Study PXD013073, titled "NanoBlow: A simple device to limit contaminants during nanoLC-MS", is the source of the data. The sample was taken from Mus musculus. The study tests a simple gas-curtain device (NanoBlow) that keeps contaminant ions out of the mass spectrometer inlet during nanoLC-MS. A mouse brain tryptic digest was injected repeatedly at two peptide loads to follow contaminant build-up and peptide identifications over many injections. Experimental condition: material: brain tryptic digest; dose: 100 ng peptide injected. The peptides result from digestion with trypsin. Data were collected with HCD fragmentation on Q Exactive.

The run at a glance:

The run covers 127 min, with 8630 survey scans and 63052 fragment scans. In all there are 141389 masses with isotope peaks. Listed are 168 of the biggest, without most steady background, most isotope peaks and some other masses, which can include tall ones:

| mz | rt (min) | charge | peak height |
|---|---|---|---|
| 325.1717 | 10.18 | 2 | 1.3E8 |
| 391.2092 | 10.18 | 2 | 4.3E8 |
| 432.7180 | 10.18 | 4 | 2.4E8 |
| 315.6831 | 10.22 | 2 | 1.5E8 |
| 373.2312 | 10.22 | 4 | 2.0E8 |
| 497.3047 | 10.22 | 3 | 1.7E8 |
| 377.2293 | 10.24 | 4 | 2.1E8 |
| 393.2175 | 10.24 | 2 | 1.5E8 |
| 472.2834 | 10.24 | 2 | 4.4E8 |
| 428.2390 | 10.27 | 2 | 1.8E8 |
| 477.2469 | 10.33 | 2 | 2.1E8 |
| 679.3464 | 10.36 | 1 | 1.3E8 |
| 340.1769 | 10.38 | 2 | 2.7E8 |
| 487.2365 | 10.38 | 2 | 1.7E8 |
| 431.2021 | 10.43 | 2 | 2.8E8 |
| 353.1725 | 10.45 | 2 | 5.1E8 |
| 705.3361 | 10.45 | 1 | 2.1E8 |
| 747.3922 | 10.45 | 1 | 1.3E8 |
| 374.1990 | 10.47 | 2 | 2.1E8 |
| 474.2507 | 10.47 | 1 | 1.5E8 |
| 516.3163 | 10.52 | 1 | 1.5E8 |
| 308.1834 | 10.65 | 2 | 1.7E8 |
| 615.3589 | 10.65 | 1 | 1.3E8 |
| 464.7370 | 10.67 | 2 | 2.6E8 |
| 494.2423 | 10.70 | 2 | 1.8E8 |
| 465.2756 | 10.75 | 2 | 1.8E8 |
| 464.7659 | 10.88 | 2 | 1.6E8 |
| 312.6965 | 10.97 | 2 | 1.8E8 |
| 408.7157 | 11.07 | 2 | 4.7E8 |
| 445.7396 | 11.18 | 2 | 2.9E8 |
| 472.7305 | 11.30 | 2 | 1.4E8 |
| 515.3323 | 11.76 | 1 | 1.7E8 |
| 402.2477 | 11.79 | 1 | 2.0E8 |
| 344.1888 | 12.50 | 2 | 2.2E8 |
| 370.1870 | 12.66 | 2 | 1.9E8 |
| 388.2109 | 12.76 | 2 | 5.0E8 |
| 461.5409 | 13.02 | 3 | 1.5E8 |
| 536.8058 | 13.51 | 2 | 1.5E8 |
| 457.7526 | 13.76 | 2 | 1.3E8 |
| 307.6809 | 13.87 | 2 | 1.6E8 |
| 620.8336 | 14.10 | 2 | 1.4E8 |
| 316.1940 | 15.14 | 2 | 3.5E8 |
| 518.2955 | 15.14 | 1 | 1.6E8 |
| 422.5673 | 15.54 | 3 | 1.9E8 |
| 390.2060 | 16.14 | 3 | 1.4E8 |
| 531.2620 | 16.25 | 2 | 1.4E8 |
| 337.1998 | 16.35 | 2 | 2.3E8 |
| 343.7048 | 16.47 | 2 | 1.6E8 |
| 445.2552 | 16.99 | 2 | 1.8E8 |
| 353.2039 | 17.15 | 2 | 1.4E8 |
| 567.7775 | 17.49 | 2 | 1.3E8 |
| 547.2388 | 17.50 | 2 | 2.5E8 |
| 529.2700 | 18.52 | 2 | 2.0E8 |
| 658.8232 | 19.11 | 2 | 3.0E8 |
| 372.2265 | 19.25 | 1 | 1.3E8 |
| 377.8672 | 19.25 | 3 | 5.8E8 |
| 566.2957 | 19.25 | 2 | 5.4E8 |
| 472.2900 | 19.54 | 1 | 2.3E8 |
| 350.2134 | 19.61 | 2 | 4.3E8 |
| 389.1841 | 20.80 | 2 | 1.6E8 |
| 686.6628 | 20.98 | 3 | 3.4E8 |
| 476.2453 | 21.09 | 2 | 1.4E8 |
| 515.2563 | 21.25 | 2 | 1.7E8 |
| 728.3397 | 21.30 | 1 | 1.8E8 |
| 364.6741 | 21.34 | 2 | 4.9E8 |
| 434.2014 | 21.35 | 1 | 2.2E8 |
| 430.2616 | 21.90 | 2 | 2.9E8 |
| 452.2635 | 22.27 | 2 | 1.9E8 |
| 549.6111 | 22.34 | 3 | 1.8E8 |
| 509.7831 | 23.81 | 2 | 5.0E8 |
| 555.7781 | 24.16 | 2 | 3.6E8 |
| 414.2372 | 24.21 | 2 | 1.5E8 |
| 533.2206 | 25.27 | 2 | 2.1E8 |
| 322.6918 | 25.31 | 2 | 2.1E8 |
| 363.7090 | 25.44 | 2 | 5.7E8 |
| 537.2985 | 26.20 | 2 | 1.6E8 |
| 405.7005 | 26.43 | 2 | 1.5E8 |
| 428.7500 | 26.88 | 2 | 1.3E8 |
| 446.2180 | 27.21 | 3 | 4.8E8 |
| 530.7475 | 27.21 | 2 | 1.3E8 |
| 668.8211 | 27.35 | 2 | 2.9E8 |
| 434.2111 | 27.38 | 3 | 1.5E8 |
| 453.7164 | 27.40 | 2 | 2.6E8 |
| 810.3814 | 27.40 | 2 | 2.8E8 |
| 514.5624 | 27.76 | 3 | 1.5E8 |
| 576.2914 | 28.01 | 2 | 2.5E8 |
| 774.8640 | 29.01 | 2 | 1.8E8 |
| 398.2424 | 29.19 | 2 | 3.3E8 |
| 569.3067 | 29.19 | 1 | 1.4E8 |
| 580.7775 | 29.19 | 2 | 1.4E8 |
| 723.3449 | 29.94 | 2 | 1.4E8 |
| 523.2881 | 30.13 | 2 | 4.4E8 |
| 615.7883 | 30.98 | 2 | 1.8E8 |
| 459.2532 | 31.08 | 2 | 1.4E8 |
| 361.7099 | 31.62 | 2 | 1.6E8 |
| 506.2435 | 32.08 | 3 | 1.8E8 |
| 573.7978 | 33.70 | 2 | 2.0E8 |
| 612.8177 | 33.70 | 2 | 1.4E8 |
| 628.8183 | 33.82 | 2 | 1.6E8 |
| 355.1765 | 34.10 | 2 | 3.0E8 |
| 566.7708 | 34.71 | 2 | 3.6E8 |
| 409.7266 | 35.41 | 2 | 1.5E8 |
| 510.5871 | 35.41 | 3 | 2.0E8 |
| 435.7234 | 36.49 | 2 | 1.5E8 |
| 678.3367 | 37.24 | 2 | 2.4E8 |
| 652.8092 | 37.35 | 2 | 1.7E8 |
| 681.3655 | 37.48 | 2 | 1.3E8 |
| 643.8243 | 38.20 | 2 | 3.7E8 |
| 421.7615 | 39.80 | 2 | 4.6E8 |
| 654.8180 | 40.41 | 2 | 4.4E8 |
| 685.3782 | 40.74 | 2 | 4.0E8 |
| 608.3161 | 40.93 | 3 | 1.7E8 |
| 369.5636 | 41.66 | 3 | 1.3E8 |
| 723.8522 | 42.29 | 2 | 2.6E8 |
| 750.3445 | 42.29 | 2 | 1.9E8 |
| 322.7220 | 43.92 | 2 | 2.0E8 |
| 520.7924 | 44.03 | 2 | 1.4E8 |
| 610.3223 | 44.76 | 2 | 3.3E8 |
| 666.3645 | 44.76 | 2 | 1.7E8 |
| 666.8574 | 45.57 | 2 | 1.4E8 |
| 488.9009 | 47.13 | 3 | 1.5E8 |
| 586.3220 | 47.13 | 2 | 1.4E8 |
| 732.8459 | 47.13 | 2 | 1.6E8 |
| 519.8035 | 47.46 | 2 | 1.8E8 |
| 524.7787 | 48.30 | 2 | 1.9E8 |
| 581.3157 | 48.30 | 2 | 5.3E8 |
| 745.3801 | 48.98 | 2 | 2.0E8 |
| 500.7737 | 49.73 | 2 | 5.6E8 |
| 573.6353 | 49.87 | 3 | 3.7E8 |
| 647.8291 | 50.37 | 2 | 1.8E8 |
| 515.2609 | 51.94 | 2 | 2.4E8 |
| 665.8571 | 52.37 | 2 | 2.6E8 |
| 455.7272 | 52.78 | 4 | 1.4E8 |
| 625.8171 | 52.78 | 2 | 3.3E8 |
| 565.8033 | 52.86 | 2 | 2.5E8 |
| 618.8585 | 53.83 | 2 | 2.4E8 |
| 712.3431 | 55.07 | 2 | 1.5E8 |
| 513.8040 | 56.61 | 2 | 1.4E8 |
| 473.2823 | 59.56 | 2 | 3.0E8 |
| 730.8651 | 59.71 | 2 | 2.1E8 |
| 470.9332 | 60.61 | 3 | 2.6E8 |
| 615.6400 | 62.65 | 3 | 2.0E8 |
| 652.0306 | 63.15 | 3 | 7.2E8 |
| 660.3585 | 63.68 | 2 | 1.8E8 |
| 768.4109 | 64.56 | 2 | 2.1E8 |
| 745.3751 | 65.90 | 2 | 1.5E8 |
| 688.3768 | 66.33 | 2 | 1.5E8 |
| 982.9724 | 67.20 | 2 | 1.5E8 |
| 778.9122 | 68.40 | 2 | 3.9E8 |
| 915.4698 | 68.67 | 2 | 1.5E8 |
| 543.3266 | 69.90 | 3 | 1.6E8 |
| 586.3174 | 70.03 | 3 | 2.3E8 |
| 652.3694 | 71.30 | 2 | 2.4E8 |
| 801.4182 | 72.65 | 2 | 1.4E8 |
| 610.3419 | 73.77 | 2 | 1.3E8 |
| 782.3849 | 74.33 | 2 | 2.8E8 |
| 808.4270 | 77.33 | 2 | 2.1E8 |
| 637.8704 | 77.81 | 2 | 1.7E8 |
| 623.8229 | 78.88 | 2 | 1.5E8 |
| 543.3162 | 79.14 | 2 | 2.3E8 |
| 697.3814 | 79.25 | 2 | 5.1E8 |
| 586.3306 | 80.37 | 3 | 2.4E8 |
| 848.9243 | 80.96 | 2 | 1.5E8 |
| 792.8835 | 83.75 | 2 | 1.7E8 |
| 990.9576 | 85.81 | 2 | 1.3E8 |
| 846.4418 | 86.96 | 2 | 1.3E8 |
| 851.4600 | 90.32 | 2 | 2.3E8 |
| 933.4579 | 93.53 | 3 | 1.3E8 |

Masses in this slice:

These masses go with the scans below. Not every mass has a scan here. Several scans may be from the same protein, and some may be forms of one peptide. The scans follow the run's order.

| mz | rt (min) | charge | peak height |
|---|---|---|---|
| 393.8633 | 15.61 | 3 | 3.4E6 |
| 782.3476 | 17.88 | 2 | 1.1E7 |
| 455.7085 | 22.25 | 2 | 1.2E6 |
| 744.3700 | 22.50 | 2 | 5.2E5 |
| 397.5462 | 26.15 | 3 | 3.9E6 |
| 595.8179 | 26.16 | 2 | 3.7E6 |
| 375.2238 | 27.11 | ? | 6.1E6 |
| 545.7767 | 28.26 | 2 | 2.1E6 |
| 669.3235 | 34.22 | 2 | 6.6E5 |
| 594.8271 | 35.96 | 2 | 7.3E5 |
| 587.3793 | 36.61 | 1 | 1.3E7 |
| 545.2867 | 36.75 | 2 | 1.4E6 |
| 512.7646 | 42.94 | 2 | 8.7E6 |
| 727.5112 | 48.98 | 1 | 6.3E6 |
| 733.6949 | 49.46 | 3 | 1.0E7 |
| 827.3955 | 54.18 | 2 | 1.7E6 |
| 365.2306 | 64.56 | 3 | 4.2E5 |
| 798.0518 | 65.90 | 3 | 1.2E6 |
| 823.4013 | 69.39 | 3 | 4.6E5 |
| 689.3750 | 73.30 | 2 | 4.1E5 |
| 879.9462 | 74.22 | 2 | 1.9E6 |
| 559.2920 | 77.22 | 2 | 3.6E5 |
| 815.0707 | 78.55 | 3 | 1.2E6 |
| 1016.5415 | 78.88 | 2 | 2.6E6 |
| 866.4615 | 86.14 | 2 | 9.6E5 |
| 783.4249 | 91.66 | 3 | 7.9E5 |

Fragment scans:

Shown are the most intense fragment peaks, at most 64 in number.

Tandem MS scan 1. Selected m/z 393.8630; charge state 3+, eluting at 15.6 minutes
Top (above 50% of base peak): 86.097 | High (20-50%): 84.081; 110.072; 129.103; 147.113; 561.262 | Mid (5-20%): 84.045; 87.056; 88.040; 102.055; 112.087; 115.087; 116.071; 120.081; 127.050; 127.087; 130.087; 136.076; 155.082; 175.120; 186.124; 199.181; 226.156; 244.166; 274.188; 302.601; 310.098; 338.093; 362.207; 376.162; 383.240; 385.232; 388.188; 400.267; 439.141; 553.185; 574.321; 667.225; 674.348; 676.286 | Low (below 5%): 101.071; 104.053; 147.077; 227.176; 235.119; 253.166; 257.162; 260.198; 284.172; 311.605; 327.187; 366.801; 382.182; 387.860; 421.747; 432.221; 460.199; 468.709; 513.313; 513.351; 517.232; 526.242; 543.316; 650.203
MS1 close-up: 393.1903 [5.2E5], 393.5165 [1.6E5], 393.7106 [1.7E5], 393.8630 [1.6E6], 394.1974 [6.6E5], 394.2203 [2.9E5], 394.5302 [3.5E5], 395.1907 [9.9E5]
Best match: C(pyrocam)GHTNNLRPK
Assignment confidence: medium
From: Ubiquitin-ribosomal protein eL40 fusion protein (Uba52, P62984), if the peptide is right
Peak labels:
147.113 → y1
244.166 → y2
400.267 → y3
513.351 → y4
421.747 → y7 2+
327.187 → y8 3+
338.093 → b3
439.141 → b4
553.185 → b5
667.225 → b6
468.709 → b8 2+
517.232 → b9 2+
129.103 → y1-H2O
130.087 → y1-NH3
226.156 → y2-H2O
383.240 → y3-NH3
650.203 → b6-NH3
460.199 → b8-NH3 2+
310.098 → a3
387.860 → precursor-H2O 3+
388.188 → precursor-NH3 3+
84.081 → immonium K-NH3
86.097 → immonium L/I
87.056 → immonium N
110.072 → immonium H
112.087 → immonium R-NH3

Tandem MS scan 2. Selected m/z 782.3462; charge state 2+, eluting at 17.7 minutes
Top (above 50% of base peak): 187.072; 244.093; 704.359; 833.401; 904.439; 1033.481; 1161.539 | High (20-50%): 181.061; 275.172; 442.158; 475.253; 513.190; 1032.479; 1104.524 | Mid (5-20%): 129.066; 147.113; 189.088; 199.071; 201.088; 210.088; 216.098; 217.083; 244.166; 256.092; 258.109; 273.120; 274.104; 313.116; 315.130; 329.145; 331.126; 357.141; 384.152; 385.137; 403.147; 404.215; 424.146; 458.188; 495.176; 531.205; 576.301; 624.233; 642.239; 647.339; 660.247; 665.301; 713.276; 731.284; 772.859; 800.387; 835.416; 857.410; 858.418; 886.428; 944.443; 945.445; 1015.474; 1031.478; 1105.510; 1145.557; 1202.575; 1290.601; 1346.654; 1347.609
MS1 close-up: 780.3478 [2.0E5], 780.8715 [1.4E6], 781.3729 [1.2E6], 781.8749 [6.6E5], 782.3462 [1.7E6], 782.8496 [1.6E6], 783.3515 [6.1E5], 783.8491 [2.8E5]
Best match: ESGEGAEAEGATAEGAK
Assignment confidence: high
From: Myristoylated alanine-rich C-kinase substrate (Marcks, P26645)
Peak labels:
147.113 → y1
275.172 → y3
404.215 → y4
475.253 → y5
576.301 → y6
647.339 → y7
704.359 → y8
833.401 → y9
904.439 → y10
1033.481 → y11
1104.524 → y12
1161.539 → y13
1347.609 → y15
217.083 → b2
274.104 → b3
403.147 → b4
531.205 → b6
660.247 → b7
731.284 → b8
886.428 → y10-H2O
1015.474 → y11-H2O
665.301 → y15-H2O 2+
199.071 → b2-H2O
256.092 → b3-H2O
385.137 → b4-H2O
442.158 → b5-H2O
513.190 → b6-H2O
642.239 → b7-H2O
713.276 → b8-H2O
189.088 → a2
129.066 → int(GA)
187.072 → int(GE)
201.088 → int(AE)
244.093 → int(GEG)
258.109 → int(EGA)
315.130 → int(GEGA)
329.145 → int(GAEA)
331.126 → int(SGEG)

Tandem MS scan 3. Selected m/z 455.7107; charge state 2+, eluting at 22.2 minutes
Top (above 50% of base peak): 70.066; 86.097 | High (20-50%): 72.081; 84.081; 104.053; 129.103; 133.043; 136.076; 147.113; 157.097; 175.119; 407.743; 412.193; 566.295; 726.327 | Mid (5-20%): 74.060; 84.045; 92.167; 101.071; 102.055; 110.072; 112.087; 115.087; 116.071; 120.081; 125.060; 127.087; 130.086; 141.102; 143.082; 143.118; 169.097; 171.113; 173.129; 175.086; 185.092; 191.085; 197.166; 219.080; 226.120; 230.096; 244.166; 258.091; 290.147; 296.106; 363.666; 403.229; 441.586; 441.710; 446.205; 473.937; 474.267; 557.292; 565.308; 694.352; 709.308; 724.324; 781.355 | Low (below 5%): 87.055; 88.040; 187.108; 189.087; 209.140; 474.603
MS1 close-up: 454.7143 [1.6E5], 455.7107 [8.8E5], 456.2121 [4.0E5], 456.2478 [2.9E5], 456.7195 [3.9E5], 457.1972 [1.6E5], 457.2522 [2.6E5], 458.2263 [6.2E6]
Best match: SPC(cam)YIDR
Assignment confidence: high
From: Aldehyde dehydrogenase family 3 member A2 (Aldh3a2, P47740)
Peak labels:
175.119 → y1
290.147 → y2
403.229 → y3
566.295 → y4
726.327 → y5
363.666 → y5 2+
412.193 → y6 2+
185.092 → b2
157.097 → a2
230.096 → int(PC(cam)-CO)
258.091 → int(PC(cam))
70.066 → immonium P
86.097 → immonium L/I
88.040 → immonium D
112.087 → immonium R-NH3
133.043 → immonium C(cam)
136.076 → immonium Y

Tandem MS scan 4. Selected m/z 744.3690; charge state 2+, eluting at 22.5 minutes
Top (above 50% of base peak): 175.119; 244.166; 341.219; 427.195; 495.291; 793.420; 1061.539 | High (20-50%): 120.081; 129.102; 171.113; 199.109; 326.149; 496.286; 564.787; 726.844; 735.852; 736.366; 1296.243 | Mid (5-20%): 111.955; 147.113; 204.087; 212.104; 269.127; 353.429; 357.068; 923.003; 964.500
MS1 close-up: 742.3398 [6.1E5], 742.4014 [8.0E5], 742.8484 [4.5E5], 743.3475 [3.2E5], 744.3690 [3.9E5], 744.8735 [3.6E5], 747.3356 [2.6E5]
Best match: TPNNPGNPSNPGPPK
Assignment confidence: high
From: Voltage-dependent P/Q-type calcium channel subunit alpha-1A (Cacna1a, P97445)
Peak labels:
147.113 → y1
244.166 → y2
341.219 → y3
495.291 → y5
793.420 → y8
964.500 → y10
1061.539 → y11
199.109 → b2
427.195 → b4
129.102 → y1-H2O
171.113 → a2
735.852 → precursor-NH3 2+
212.104 → int(PN)
269.127 → int(NPG)

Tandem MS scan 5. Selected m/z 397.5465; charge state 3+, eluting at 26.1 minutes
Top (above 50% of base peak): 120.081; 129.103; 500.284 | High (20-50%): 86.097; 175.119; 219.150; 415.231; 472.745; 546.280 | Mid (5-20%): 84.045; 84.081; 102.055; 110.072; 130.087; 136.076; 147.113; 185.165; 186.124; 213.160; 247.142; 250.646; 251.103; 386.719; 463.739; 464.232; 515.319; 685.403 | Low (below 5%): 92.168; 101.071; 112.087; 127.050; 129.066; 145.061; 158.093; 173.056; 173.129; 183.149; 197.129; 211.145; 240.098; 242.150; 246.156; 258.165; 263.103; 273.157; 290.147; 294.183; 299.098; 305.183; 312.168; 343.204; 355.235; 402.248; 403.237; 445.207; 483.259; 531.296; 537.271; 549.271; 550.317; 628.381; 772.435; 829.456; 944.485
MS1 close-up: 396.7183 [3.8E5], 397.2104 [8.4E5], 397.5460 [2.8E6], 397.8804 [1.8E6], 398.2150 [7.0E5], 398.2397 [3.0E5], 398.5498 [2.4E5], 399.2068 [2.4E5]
Best match: VFN(deam)GSGKPIDR
Assignment confidence: high
From: V-type proton ATPase subunit B, brain isoform (Atp6v1b2, P62814)
Peak labels:
175.119 → y1
290.147 → y2
403.237 → y3
500.284 → y4
250.646 → y4 2+
628.381 → y5
685.403 → y6
343.204 → y6 2+
772.435 → y7
386.719 → y7 2+
829.456 → y8
415.231 → y8 2+
944.485 → y9
472.745 → y9 2+
546.280 → y10 2+
247.142 → b2
158.093 → y1-NH3
483.259 → y4-NH3
463.739 → y9-H2O 2+
464.232 → y9-NH3 2+
537.271 → y10-H2O 2+
219.150 → a2
127.050 → int(GS-H2O)
145.061 → int(GS)
173.056 → int(N(deam)G)
183.149 → int(PI-CO)
186.124 → int(GK)
211.145 → int(PI)
263.103 → int(FN(deam))
273.157 → int(SGK)
84.081 → immonium K-NH3
86.097 → immonium L/I
112.087 → immonium R-NH3
120.081 → immonium F

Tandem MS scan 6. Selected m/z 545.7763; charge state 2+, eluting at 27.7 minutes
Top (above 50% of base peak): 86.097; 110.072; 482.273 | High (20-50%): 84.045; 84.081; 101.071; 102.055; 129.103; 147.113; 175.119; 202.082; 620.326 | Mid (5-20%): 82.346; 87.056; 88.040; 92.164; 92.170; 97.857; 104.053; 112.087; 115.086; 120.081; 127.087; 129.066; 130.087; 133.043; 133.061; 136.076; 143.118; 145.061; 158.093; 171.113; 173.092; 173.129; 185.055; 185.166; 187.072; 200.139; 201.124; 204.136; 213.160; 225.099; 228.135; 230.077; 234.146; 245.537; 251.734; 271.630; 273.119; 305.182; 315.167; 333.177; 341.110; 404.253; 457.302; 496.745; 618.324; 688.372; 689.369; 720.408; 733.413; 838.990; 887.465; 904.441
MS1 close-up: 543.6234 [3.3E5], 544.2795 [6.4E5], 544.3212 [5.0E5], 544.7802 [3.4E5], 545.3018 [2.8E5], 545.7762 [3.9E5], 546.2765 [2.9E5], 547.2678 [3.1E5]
Best match: DNQLSEVASK
Assignment confidence: high
From: EG331392 protein (Gm5124, B2RQA0)
Peak labels:
147.113 → y1
234.146 → y2
305.182 → y3
404.253 → y4
620.326 → y6
733.413 → y7
230.077 → b2
129.103 → y1-H2O
130.087 → y1-NH3
341.110 → b3-NH3
88.040 → a1
202.082 → a2
84.045 → immonium E-H2O
84.081 → immonium K-NH3
86.097 → immonium L/I
87.056 → immonium N
101.071 → immonium Q
102.055 → immonium E

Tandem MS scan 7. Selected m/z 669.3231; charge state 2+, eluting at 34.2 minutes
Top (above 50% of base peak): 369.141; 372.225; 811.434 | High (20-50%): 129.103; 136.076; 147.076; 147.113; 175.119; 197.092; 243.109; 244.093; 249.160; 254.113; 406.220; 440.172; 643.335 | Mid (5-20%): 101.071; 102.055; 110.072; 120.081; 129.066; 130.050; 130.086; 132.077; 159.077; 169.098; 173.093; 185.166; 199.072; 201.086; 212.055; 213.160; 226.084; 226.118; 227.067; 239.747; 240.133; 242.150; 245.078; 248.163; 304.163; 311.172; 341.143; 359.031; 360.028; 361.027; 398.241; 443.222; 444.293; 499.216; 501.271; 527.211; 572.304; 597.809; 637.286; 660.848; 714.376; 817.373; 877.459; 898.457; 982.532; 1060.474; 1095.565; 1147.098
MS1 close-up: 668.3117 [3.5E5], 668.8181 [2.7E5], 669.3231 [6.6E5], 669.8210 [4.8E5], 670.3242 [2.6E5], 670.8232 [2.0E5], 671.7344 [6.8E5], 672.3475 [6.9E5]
Best match: VN(-nh3)GDASPAAAEPGAK
Assignment confidence: medium
From: Myristoylated alanine-rich C-kinase substrate (Marcks, P26645), if the peptide is right
Peak labels:
147.113 → y1
372.225 → y4
501.271 → y5
572.304 → y6
643.335 → y7
714.376 → y8
811.434 → y9
406.220 → y9 2+
898.457 → y10
197.092 → b2
254.113 → b3
369.141 → b4
440.172 → b5
527.211 → b6
129.103 → y1-H2O
130.086 → y1-NH3
169.098 → a2
226.118 → a3
341.143 → a4
499.216 → a6
101.071 → int(GA-CO)
129.066 → int(GA)
159.077 → int(AS)
173.093 → int(AE-CO)
201.086 → int(AE)
240.133 → int(PAA)
244.093 → int(GDA)
311.172 → int(PAAA)
102.055 → immonium E

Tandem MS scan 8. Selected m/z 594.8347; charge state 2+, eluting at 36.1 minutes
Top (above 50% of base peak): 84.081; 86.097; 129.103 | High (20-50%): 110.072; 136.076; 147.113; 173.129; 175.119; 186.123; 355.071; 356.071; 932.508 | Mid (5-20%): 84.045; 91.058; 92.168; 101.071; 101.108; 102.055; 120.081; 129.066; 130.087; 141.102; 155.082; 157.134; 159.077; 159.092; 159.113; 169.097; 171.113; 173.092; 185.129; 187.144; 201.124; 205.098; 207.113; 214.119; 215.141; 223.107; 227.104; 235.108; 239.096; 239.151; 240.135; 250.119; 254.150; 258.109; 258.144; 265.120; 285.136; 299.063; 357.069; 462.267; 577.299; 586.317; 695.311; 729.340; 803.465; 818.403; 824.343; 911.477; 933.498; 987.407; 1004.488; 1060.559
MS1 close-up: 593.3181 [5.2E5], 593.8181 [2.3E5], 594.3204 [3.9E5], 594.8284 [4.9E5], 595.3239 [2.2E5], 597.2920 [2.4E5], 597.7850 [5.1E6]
Best match: KQELIDSISR
Assignment confidence: high
From: Protein Shroom2 (Shroom2, A2ALU4)
Peak labels:
175.119 → y1
462.267 → y4
577.299 → y5
803.465 → y7
932.508 → y8
1060.559 → y9
239.151 → b2-H2O
240.135 → b2-NH3
101.108 → a1
586.317 → precursor-NH3 2+
84.045 → immonium E-H2O
84.081 → immonium K-NH3
86.097 → immonium L/I
101.071 → immonium Q
102.055 → immonium E

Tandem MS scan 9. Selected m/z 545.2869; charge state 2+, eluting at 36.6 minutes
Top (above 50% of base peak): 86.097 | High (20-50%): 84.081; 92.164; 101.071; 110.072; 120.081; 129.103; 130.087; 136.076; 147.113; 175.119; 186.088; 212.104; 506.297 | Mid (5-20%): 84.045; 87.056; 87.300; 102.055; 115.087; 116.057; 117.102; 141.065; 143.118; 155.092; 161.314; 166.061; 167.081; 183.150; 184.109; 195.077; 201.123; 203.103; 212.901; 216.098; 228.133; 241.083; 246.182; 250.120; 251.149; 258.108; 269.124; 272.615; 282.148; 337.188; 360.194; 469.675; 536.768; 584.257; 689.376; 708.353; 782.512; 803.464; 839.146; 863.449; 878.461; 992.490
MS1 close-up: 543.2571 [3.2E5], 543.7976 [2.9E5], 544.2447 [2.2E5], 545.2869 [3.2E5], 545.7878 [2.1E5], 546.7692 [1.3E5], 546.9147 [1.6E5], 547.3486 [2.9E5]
Best match: PNGLSDPYVK
Assignment confidence: high
From: Protein kinase C beta type (Prkcb, P68404) (or a close relative)
Peak labels:
147.113 → y1
246.182 → y2
506.297 → y4
708.353 → y6
878.461 → y8
992.490 → y9
212.104 → b2
269.124 → b3
584.257 → b6
129.103 → y1-H2O
130.087 → y1-NH3
195.077 → b2-NH3
184.109 → a2
536.768 → precursor-NH3 2+
201.123 → int(LS)
360.194 → int(PYV)
84.081 → immonium K-NH3
86.097 → immonium L/I
87.056 → immonium N
136.076 → immonium Y

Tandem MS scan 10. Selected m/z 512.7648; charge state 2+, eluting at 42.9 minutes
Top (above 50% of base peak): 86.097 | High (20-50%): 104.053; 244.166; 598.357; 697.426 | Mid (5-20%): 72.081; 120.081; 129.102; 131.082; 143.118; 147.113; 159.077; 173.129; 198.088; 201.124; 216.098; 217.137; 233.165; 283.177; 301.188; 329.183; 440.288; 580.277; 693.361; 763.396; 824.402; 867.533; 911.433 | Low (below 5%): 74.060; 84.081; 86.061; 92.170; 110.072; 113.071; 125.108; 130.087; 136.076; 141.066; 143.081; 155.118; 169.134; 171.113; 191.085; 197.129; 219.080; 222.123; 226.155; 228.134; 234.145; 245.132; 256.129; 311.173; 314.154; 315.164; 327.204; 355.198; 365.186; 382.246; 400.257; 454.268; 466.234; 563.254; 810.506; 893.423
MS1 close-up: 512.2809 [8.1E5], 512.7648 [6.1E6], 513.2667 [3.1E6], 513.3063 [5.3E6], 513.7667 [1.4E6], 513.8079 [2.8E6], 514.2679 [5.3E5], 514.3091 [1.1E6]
Best match: LSMINTMSK
Assignment confidence: high
From: Endophilin-A1 (Sh3gl2, Q62420)
Peak labels:
147.113 → y1
234.145 → y2
365.186 → y3
466.234 → y4
580.277 → y5
693.361 → y6
824.402 → y7
911.433 → y8
201.124 → b2
129.102 → y1-H2O
130.087 → y1-NH3
563.254 → y5-NH3
893.423 → y8-H2O
314.154 → b3-H2O
173.129 → a2
191.085 → int(SM-CO)
217.137 → int(MI-CO)
219.080 → int(SM)
228.134 → int(IN)
245.132 → int(MI)
74.060 → immonium T
84.081 → immonium K-NH3
86.097 → immonium L/I
104.053 → immonium M
Likely co-fragmented peptide: GTGIVSAPVPK, charge 2, m/z 513.31; its peaks: b2 159.077, b3 216.098, y2 244.166, b4 329.183, y4 440.288, y6 598.357, y7 697.426, y8 810.506, y9 867.533

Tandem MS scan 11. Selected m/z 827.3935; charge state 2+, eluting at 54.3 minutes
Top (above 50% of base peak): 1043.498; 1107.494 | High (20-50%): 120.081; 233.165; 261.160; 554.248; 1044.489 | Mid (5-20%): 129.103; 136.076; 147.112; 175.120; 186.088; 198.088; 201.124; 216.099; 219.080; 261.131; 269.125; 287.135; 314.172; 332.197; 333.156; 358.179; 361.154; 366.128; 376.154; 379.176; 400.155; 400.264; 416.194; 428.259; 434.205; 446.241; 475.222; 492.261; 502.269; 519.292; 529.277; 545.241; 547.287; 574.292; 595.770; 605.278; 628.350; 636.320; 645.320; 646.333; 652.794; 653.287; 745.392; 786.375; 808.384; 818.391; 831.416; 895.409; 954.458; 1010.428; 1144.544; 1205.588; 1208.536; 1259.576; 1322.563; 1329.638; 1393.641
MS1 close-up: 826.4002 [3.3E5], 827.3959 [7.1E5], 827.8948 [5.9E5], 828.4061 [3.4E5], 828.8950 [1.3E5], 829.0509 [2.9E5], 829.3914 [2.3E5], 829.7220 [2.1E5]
Best match: IFANTPDSGC(cam)VLGM(ox)R
Assignment confidence: high
From: ATP-dependent 6-phosphofructokinase, muscle type (Pfkm, P47857)
Peak labels:
175.120 → y1
379.176 → y3
492.261 → y4
808.384 → y7
895.409 → y8
1010.428 → y9
1107.494 → y10
554.248 → y10 2+
1208.536 → y11
1322.563 → y12
1393.641 → y13
261.160 → b2
332.197 → b3
446.241 → b4
547.287 → b5
428.259 → y4-CH4SO
574.292 → y5-NH3
831.416 → y8-CH4SO
1043.498 → y10-CH4SO
545.241 → y10-H2O 2+
1144.544 → y11-CH4SO
595.770 → y11-H2O 2+
652.794 → y12-H2O 2+
653.287 → y12-NH3 2+
529.277 → b5-H2O
233.165 → a2
519.292 → a5
818.391 → precursor-H2O 2+
186.088 → int(AN)
198.088 → int(NT-H2O)
216.099 → int(NT)
269.125 → int(ANT-H2O)
287.135 → int(ANT)
333.156 → int(FAN)
434.205 → int(FANT)
120.081 → immonium F

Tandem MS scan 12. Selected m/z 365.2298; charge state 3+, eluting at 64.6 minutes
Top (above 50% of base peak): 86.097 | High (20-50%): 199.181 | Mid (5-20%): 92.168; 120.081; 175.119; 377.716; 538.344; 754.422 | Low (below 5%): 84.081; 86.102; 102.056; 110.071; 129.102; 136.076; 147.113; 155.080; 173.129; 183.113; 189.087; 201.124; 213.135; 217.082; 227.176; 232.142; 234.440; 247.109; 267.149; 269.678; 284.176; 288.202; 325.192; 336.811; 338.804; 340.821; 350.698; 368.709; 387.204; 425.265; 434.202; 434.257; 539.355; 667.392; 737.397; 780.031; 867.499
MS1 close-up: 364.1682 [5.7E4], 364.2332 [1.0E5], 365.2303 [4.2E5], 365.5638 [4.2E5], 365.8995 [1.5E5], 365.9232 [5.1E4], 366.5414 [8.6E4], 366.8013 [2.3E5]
Best match: LLISELHLR
Assignment confidence: high
From: Membrane-associated phosphatidylinositol transfer protein 2 (Pitpnm2, Q6ZPQ6)
Peak labels:
175.119 → y1
288.202 → y2
425.265 → y3
213.135 → y3 2+
538.344 → y4
269.678 → y4 2+
667.392 → y5
754.422 → y6
377.716 → y6 2+
867.499 → y7
434.257 → y7 2+
227.176 → b2
325.192 → y5-H2O 2+
737.397 → y6-NH3
368.709 → y6-H2O 2+
199.181 → a2
173.129 → int(IS-CO)
183.113 → int(IS-H2O)
189.087 → int(SE-CO)
201.124 → int(IS)
217.082 → int(SE)
86.097 → immonium L/I
102.056 → immonium E
110.071 → immonium H

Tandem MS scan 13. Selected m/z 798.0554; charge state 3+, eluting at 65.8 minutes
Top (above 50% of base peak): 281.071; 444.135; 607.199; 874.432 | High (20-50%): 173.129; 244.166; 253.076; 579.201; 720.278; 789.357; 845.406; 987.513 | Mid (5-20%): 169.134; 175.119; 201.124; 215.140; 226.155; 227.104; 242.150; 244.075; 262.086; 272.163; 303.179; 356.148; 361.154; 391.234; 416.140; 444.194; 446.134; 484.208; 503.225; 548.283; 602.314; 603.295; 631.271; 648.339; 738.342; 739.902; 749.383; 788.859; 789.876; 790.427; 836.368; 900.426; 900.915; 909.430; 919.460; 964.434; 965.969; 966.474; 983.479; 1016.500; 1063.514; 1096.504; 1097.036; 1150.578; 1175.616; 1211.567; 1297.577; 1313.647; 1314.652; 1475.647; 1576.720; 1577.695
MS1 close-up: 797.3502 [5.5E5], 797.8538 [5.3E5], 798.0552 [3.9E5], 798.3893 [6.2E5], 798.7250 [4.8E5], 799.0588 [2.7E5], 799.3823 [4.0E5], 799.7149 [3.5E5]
Best match: SIC(cam)TLQITDTTGSHQFPAMQR
Assignment confidence: high
From: GTP-binding protein Di-Ras2 (Diras2, Q5PR73)
Peak labels:
175.119 → y1
303.179 → y2
602.314 → y5
749.383 → y6
1475.647 → y13
738.342 → y13 2+
1576.720 → y14
788.859 → y14 2+
845.406 → y15 2+
909.430 → y16 2+
965.969 → y17 2+
1016.500 → y18 2+
1096.504 → y19 2+
201.124 → b2
361.154 → b3
900.426 → y16-H2O 2+
900.915 → y16-NH3 2+
444.194 → b4-H2O
173.129 → a2
503.225 → int(C(cam)TLQ)
789.357 → y14 2+ M+1
966.474 → y17 2+ M+1

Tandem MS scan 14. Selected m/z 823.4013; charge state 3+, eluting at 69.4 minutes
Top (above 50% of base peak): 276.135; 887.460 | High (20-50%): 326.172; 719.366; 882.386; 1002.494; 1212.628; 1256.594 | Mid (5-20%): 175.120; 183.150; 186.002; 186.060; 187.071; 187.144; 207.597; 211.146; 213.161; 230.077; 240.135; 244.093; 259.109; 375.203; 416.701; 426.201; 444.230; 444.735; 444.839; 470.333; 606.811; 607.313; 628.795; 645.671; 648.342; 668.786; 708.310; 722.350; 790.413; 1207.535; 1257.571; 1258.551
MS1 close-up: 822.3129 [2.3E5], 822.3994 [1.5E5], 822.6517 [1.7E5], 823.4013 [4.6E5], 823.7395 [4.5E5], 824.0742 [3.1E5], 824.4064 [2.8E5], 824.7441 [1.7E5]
Best match: FQVPTAHSEMQPLDPAAASISDR
Assignment confidence: fairly high
From: 2310028H24Rik protein (Fam219a, A2ANP1)
Peak labels:
175.120 → y1
648.342 → y6
719.366 → y7
790.413 → y8
887.460 → y9
444.230 → y9 2+
1002.494 → y10
1212.628 → y12
606.811 → y12 2+
276.135 → b2
375.203 → b3
1256.594 → b11
628.795 → b11 2+
259.109 → b2-NH3
426.201 → b8-NH3 2+
183.150 → int(PL-CO)
211.146 → int(PL)
240.135 → int(PAA)
326.172 → int(PLD)
444.735 → y9 2+ M+1
607.313 → y12 2+ M+1

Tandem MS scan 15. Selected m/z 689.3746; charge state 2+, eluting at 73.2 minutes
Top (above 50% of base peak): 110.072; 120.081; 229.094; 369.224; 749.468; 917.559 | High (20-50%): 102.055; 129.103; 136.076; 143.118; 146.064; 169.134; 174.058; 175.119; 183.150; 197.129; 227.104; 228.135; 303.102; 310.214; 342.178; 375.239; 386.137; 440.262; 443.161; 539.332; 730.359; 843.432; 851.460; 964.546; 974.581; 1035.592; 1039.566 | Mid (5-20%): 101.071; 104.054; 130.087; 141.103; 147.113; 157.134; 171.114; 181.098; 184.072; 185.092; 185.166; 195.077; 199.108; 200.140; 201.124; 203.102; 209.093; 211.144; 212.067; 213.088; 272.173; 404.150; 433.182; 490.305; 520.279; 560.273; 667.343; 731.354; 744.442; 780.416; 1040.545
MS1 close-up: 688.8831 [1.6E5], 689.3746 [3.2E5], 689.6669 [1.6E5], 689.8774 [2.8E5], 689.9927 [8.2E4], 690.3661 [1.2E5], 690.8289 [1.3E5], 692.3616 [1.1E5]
Best match: (ac)-METGPAPLVAPPR
Assignment confidence: fairly high
From: TBC1 domain family member 10B (Tbc1d10b, Q8BHL3)
Peak labels:
175.119 → y1
272.173 → y2
369.224 → y3
440.262 → y4
539.332 → y5
749.468 → y7
375.239 → y7 2+
917.559 → y9
974.581 → y10
174.058 → b1
303.102 → b2
404.150 → b3
386.137 → b3-H2O
443.161 → b4-H2O
146.064 → a1
310.214 → int(PLV)
102.055 → immonium E
104.054 → immonium M

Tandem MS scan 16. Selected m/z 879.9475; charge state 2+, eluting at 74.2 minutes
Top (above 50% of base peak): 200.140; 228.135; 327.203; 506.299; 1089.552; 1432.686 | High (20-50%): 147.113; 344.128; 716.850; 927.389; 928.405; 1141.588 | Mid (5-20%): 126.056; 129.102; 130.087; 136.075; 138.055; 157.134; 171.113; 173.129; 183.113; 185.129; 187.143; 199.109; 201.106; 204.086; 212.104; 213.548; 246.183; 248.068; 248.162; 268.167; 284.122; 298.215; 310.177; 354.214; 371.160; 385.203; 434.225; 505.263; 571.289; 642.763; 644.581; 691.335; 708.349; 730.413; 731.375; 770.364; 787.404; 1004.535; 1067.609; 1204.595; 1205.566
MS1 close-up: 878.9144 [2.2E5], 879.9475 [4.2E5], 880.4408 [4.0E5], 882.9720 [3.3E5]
Against scan 9, this peptide measures about 669.32 Da heavier. The peaks in common include scan 9's y1, y2, y4 and y6.
Best match: NLVPMDPNGLSDPYVK
Assignment confidence: high
From: Protein kinase C beta type (Prkcb, P68404)
Peak labels:
147.113 → y1
246.183 → y2
506.299 → y4
708.349 → y6
1089.552 → y10
1204.595 → y11
1432.686 → y13
716.850 → y13 2+
228.135 → b2
327.203 → b3
129.102 → y1-H2O
130.087 → y1-NH3
691.335 → y6-NH3
310.177 → b3-NH3
200.140 → a2
171.113 → int(GL)
212.104 → int(PN)
344.128 → int(PMD)
136.075 → immonium Y

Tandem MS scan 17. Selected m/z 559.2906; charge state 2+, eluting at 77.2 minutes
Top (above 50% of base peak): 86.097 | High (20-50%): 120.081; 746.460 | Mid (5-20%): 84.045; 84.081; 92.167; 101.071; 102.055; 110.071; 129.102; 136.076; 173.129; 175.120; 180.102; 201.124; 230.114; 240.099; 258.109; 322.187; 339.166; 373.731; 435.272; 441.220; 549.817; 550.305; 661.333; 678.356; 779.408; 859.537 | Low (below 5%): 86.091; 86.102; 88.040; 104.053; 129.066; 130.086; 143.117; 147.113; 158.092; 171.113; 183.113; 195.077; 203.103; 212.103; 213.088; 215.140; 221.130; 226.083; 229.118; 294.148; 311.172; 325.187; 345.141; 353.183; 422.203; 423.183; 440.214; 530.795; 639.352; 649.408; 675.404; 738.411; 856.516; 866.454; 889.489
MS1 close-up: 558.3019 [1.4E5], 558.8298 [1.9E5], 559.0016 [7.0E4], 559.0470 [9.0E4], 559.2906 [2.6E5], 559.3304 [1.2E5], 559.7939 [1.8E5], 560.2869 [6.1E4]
Best match: (pyro)-QNLTQDLFR
Assignment confidence: high
From: 3-hydroxyisobutyryl-CoA hydrolase, mitochondrial (Hibch, Q8QZS1)
Peak labels:
175.120 → y1
322.187 → y2
435.272 → y3
550.305 → y4
678.356 → y5
779.408 → y6
226.083 → b2
339.166 → b3
440.214 → b4
158.092 → y1-NH3
661.333 → y5-NH3
422.203 → b4-H2O
423.183 → b4-NH3
84.045 → a1
311.172 → a3
201.124 → int(DL-CO)
212.103 → int(TQ-H2O)
215.140 → int(LT)
229.118 → int(DL)
230.114 → int(TQ)
345.141 → int(TQD)
86.097 → immonium L/I
88.040 → immonium D
101.071 → immonium Q
120.081 → immonium F

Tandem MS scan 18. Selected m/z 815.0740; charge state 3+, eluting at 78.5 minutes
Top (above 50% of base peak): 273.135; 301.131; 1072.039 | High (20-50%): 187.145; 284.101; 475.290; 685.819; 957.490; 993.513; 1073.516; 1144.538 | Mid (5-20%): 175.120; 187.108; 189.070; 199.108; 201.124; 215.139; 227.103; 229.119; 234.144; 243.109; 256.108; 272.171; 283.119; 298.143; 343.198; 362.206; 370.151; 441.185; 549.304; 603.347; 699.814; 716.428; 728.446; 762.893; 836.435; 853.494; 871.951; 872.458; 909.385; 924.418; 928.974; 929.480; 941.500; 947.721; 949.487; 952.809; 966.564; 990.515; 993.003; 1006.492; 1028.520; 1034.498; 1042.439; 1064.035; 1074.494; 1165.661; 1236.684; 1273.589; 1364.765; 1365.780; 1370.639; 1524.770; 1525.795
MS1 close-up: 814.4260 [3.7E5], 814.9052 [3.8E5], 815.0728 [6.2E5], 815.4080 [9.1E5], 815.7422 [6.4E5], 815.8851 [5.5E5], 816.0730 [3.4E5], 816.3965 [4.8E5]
Best match: NWSAAGNAFC(cam)QAAQLHLQLQSK
Assignment confidence: high
From: Alpha-soluble NSF attachment protein (Napa, Q9DB05)
Peak labels:
234.144 → y2
362.206 → y3
475.290 → y4
603.347 → y5
716.428 → y6
853.494 → y7
966.564 → y8
1165.661 → y10
1236.684 → y11
1364.765 → y12
1524.770 → y13
762.893 → y13 2+
836.435 → y14 2+
871.951 → y15 2+
928.974 → y16 2+
957.490 → y17 2+
993.003 → y18 2+
1028.520 → y19 2+
1072.039 → y20 2+
301.131 → b2
283.119 → b2-H2O
284.101 → b2-NH3
370.151 → b3-H2O
441.185 → b4-H2O
273.135 → a2
243.109 → int(AGN)
872.458 → y15 2+ M+1
929.480 → y16 2+ M+1
993.513 → y18 2+ M+1
1365.780 → y12 M+1

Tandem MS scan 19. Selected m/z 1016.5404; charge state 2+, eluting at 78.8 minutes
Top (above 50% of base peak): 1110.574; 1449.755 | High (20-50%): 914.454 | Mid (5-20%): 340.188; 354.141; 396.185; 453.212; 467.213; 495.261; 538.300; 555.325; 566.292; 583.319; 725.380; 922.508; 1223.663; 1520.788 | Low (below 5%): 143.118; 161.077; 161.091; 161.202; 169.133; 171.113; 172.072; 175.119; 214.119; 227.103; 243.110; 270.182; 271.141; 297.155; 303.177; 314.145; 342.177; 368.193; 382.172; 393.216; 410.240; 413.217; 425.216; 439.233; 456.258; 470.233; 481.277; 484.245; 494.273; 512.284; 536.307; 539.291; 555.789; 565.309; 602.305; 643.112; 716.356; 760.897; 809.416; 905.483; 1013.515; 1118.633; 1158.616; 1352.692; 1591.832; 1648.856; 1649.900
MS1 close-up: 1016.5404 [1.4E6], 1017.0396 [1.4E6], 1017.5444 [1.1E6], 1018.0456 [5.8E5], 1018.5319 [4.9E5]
Best match: GIVNGAAPELPVPTGGPMAGAR
Assignment confidence: high
From: V-type proton ATPase subunit B, brain isoform (Atp6v1b2, P62814)
Peak labels:
175.119 → y1
303.177 → y3
602.305 → y6
716.356 → y8
914.454 → y10
1013.515 → y11
1110.574 → y12
555.789 → y12 2+
1223.663 → y13
1352.692 → y14
1449.755 → y15
725.380 → y15 2+
1520.788 → y16
760.897 → y16 2+
1591.832 → y17
1648.856 → y18
171.113 → b2
270.182 → b3
512.284 → b6
583.319 → b7
809.416 → b9
922.508 → b10
1118.633 → b12
494.273 → b6-H2O
495.261 → b6-NH3
565.309 → b7-H2O
566.292 → b7-NH3
905.483 → b10-NH3
143.118 → a2
555.325 → a7
172.072 → int(NG)
214.119 → int(VN)
227.103 → int(PE)
243.110 → int(NGA)
271.141 → int(VNG)
297.155 → int(GAAP)
314.145 → int(NGAA)
340.188 → int(PEL)
342.177 → int(VNGA)
536.307 → int(PELPV)

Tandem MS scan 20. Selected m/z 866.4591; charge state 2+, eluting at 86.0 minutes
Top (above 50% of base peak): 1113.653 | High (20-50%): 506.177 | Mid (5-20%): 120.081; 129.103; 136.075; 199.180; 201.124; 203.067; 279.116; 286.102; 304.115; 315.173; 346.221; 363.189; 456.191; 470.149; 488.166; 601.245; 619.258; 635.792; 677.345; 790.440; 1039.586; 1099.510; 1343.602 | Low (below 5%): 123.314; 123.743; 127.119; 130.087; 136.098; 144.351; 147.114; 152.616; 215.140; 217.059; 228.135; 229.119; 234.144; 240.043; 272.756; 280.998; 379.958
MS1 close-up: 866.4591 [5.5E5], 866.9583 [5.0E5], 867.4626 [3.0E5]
Best match: SDTSDIPLLLSQVESK
Assignment confidence: high
From: Protein FAM98B (Fam98b, Q80VD1)
Peak labels:
147.114 → y1
234.144 → y2
363.189 → y3
677.345 → y6
790.440 → y7
1113.653 → y10
203.067 → b2
304.115 → b3
506.177 → b5
619.258 → b6
129.103 → y1-H2O
130.087 → y1-NH3
286.102 → b3-H2O
488.166 → b5-H2O
601.245 → b6-H2O
201.124 → int(LS)
228.135 → int(QV)
229.119 → int(DI)

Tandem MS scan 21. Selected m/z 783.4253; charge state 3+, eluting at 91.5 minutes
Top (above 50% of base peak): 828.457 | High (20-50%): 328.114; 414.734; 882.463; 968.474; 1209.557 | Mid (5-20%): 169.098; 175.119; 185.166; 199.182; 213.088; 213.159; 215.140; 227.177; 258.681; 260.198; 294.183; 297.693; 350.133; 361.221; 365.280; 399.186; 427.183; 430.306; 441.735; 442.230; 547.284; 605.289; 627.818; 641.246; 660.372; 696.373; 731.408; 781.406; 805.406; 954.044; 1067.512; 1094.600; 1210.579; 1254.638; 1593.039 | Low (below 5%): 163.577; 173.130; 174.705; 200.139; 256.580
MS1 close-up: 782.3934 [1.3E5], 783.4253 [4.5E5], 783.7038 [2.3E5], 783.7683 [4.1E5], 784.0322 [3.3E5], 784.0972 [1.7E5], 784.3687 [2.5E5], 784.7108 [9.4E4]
Best match: VLPPVSTEGLTPDDVPALADSVR
Assignment confidence: fairly high
From: 1-acyl-sn-glycerol-3-phosphate acyltransferase alpha (Agpat1, O35083)
Peak labels:
175.119 → y1
361.221 → y3
547.284 → y5
660.372 → y6
731.408 → y7
828.457 → y8
414.734 → y8 2+
1254.638 → y12
627.818 → y12 2+
213.159 → b2
1094.600 → b11
185.166 → a2
169.098 → int(PA)
213.088 → int(PD)
215.140 → int(LT)
294.183 → int(PPV)
328.114 → int(PDD)
427.183 → int(PDDV)

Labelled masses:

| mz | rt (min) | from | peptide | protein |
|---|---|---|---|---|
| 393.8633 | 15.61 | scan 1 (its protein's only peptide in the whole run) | C(pyrocam)GHTNNLRPK (uncertain) | Uba52, if the peptide is right (rests on one peptide) |
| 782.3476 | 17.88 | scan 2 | ESGEGAEAEGATAEGAK | Marcks |
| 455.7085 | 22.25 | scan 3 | SPC(cam)YIDR | Aldh3a2 |
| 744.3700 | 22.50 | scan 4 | TPNNPGNPSNPGPPK | Cacna1a |
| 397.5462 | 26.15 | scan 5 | VFN(deam)GSGKPIDR | Atp6v1b2 |
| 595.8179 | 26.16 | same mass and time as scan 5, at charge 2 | VFN(deam)GSGKPIDR | Atp6v1b2 |
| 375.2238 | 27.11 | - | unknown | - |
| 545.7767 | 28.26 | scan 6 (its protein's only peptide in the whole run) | DNQLSEVASK | EG331392 protein (B2RQA0) (rests on one peptide) |
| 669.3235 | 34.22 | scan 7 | VN(-nh3)GDASPAAAEPGAK (uncertain) | Marcks, if the peptide is right |
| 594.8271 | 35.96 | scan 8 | KQELIDSISR | Shroom2 |
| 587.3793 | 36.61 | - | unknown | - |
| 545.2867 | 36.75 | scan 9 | PNGLSDPYVK | Prkcb (or a close relative) |
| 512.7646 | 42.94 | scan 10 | LSMINTMSK | Sh3gl2 |
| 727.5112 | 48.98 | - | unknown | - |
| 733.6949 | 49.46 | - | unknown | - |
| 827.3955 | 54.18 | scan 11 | IFANTPDSGC(cam)VLGM(ox)R | Pfkm |
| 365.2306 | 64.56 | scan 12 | LLISELHLR | Pitpnm2 |
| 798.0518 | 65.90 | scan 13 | SIC(cam)TLQITDTTGSHQFPAMQR | Diras2 |
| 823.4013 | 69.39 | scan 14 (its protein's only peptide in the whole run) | FQVPTAHSEMQPLDPAAASISDR | Fam219a (rests on one peptide) |
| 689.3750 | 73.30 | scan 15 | (ac)-METGPAPLVAPPR | Tbc1d10b |
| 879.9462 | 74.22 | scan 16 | NLVPMDPNGLSDPYVK | Prkcb |
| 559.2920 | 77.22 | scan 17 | (pyro)-QNLTQDLFR | Hibch |
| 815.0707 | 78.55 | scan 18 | NWSAAGNAFC(cam)QAAQLHLQLQSK | Napa |
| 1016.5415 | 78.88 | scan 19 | GIVNGAAPELPVPTGGPMAGAR | Atp6v1b2 |
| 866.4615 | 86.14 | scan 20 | SDTSDIPLLLSQVESK | Fam98b |
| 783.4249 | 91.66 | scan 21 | VLPPVSTEGLTPDDVPALADSVR | Agpat1 |

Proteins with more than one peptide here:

- Scans 5 and 19: 2 peptides of V-type proton ATPase subunit B, brain isoform (Atp6v1b2, P62814). These scans cover residues 8-29 and 131-141 of its 511 residues.
- Scans 9 and 16: 2 peptides of Protein kinase C beta type (Prkcb, P68404). These scans cover residues 182-197 of its 671 residues. 1 of the peptides could also come from a close relative.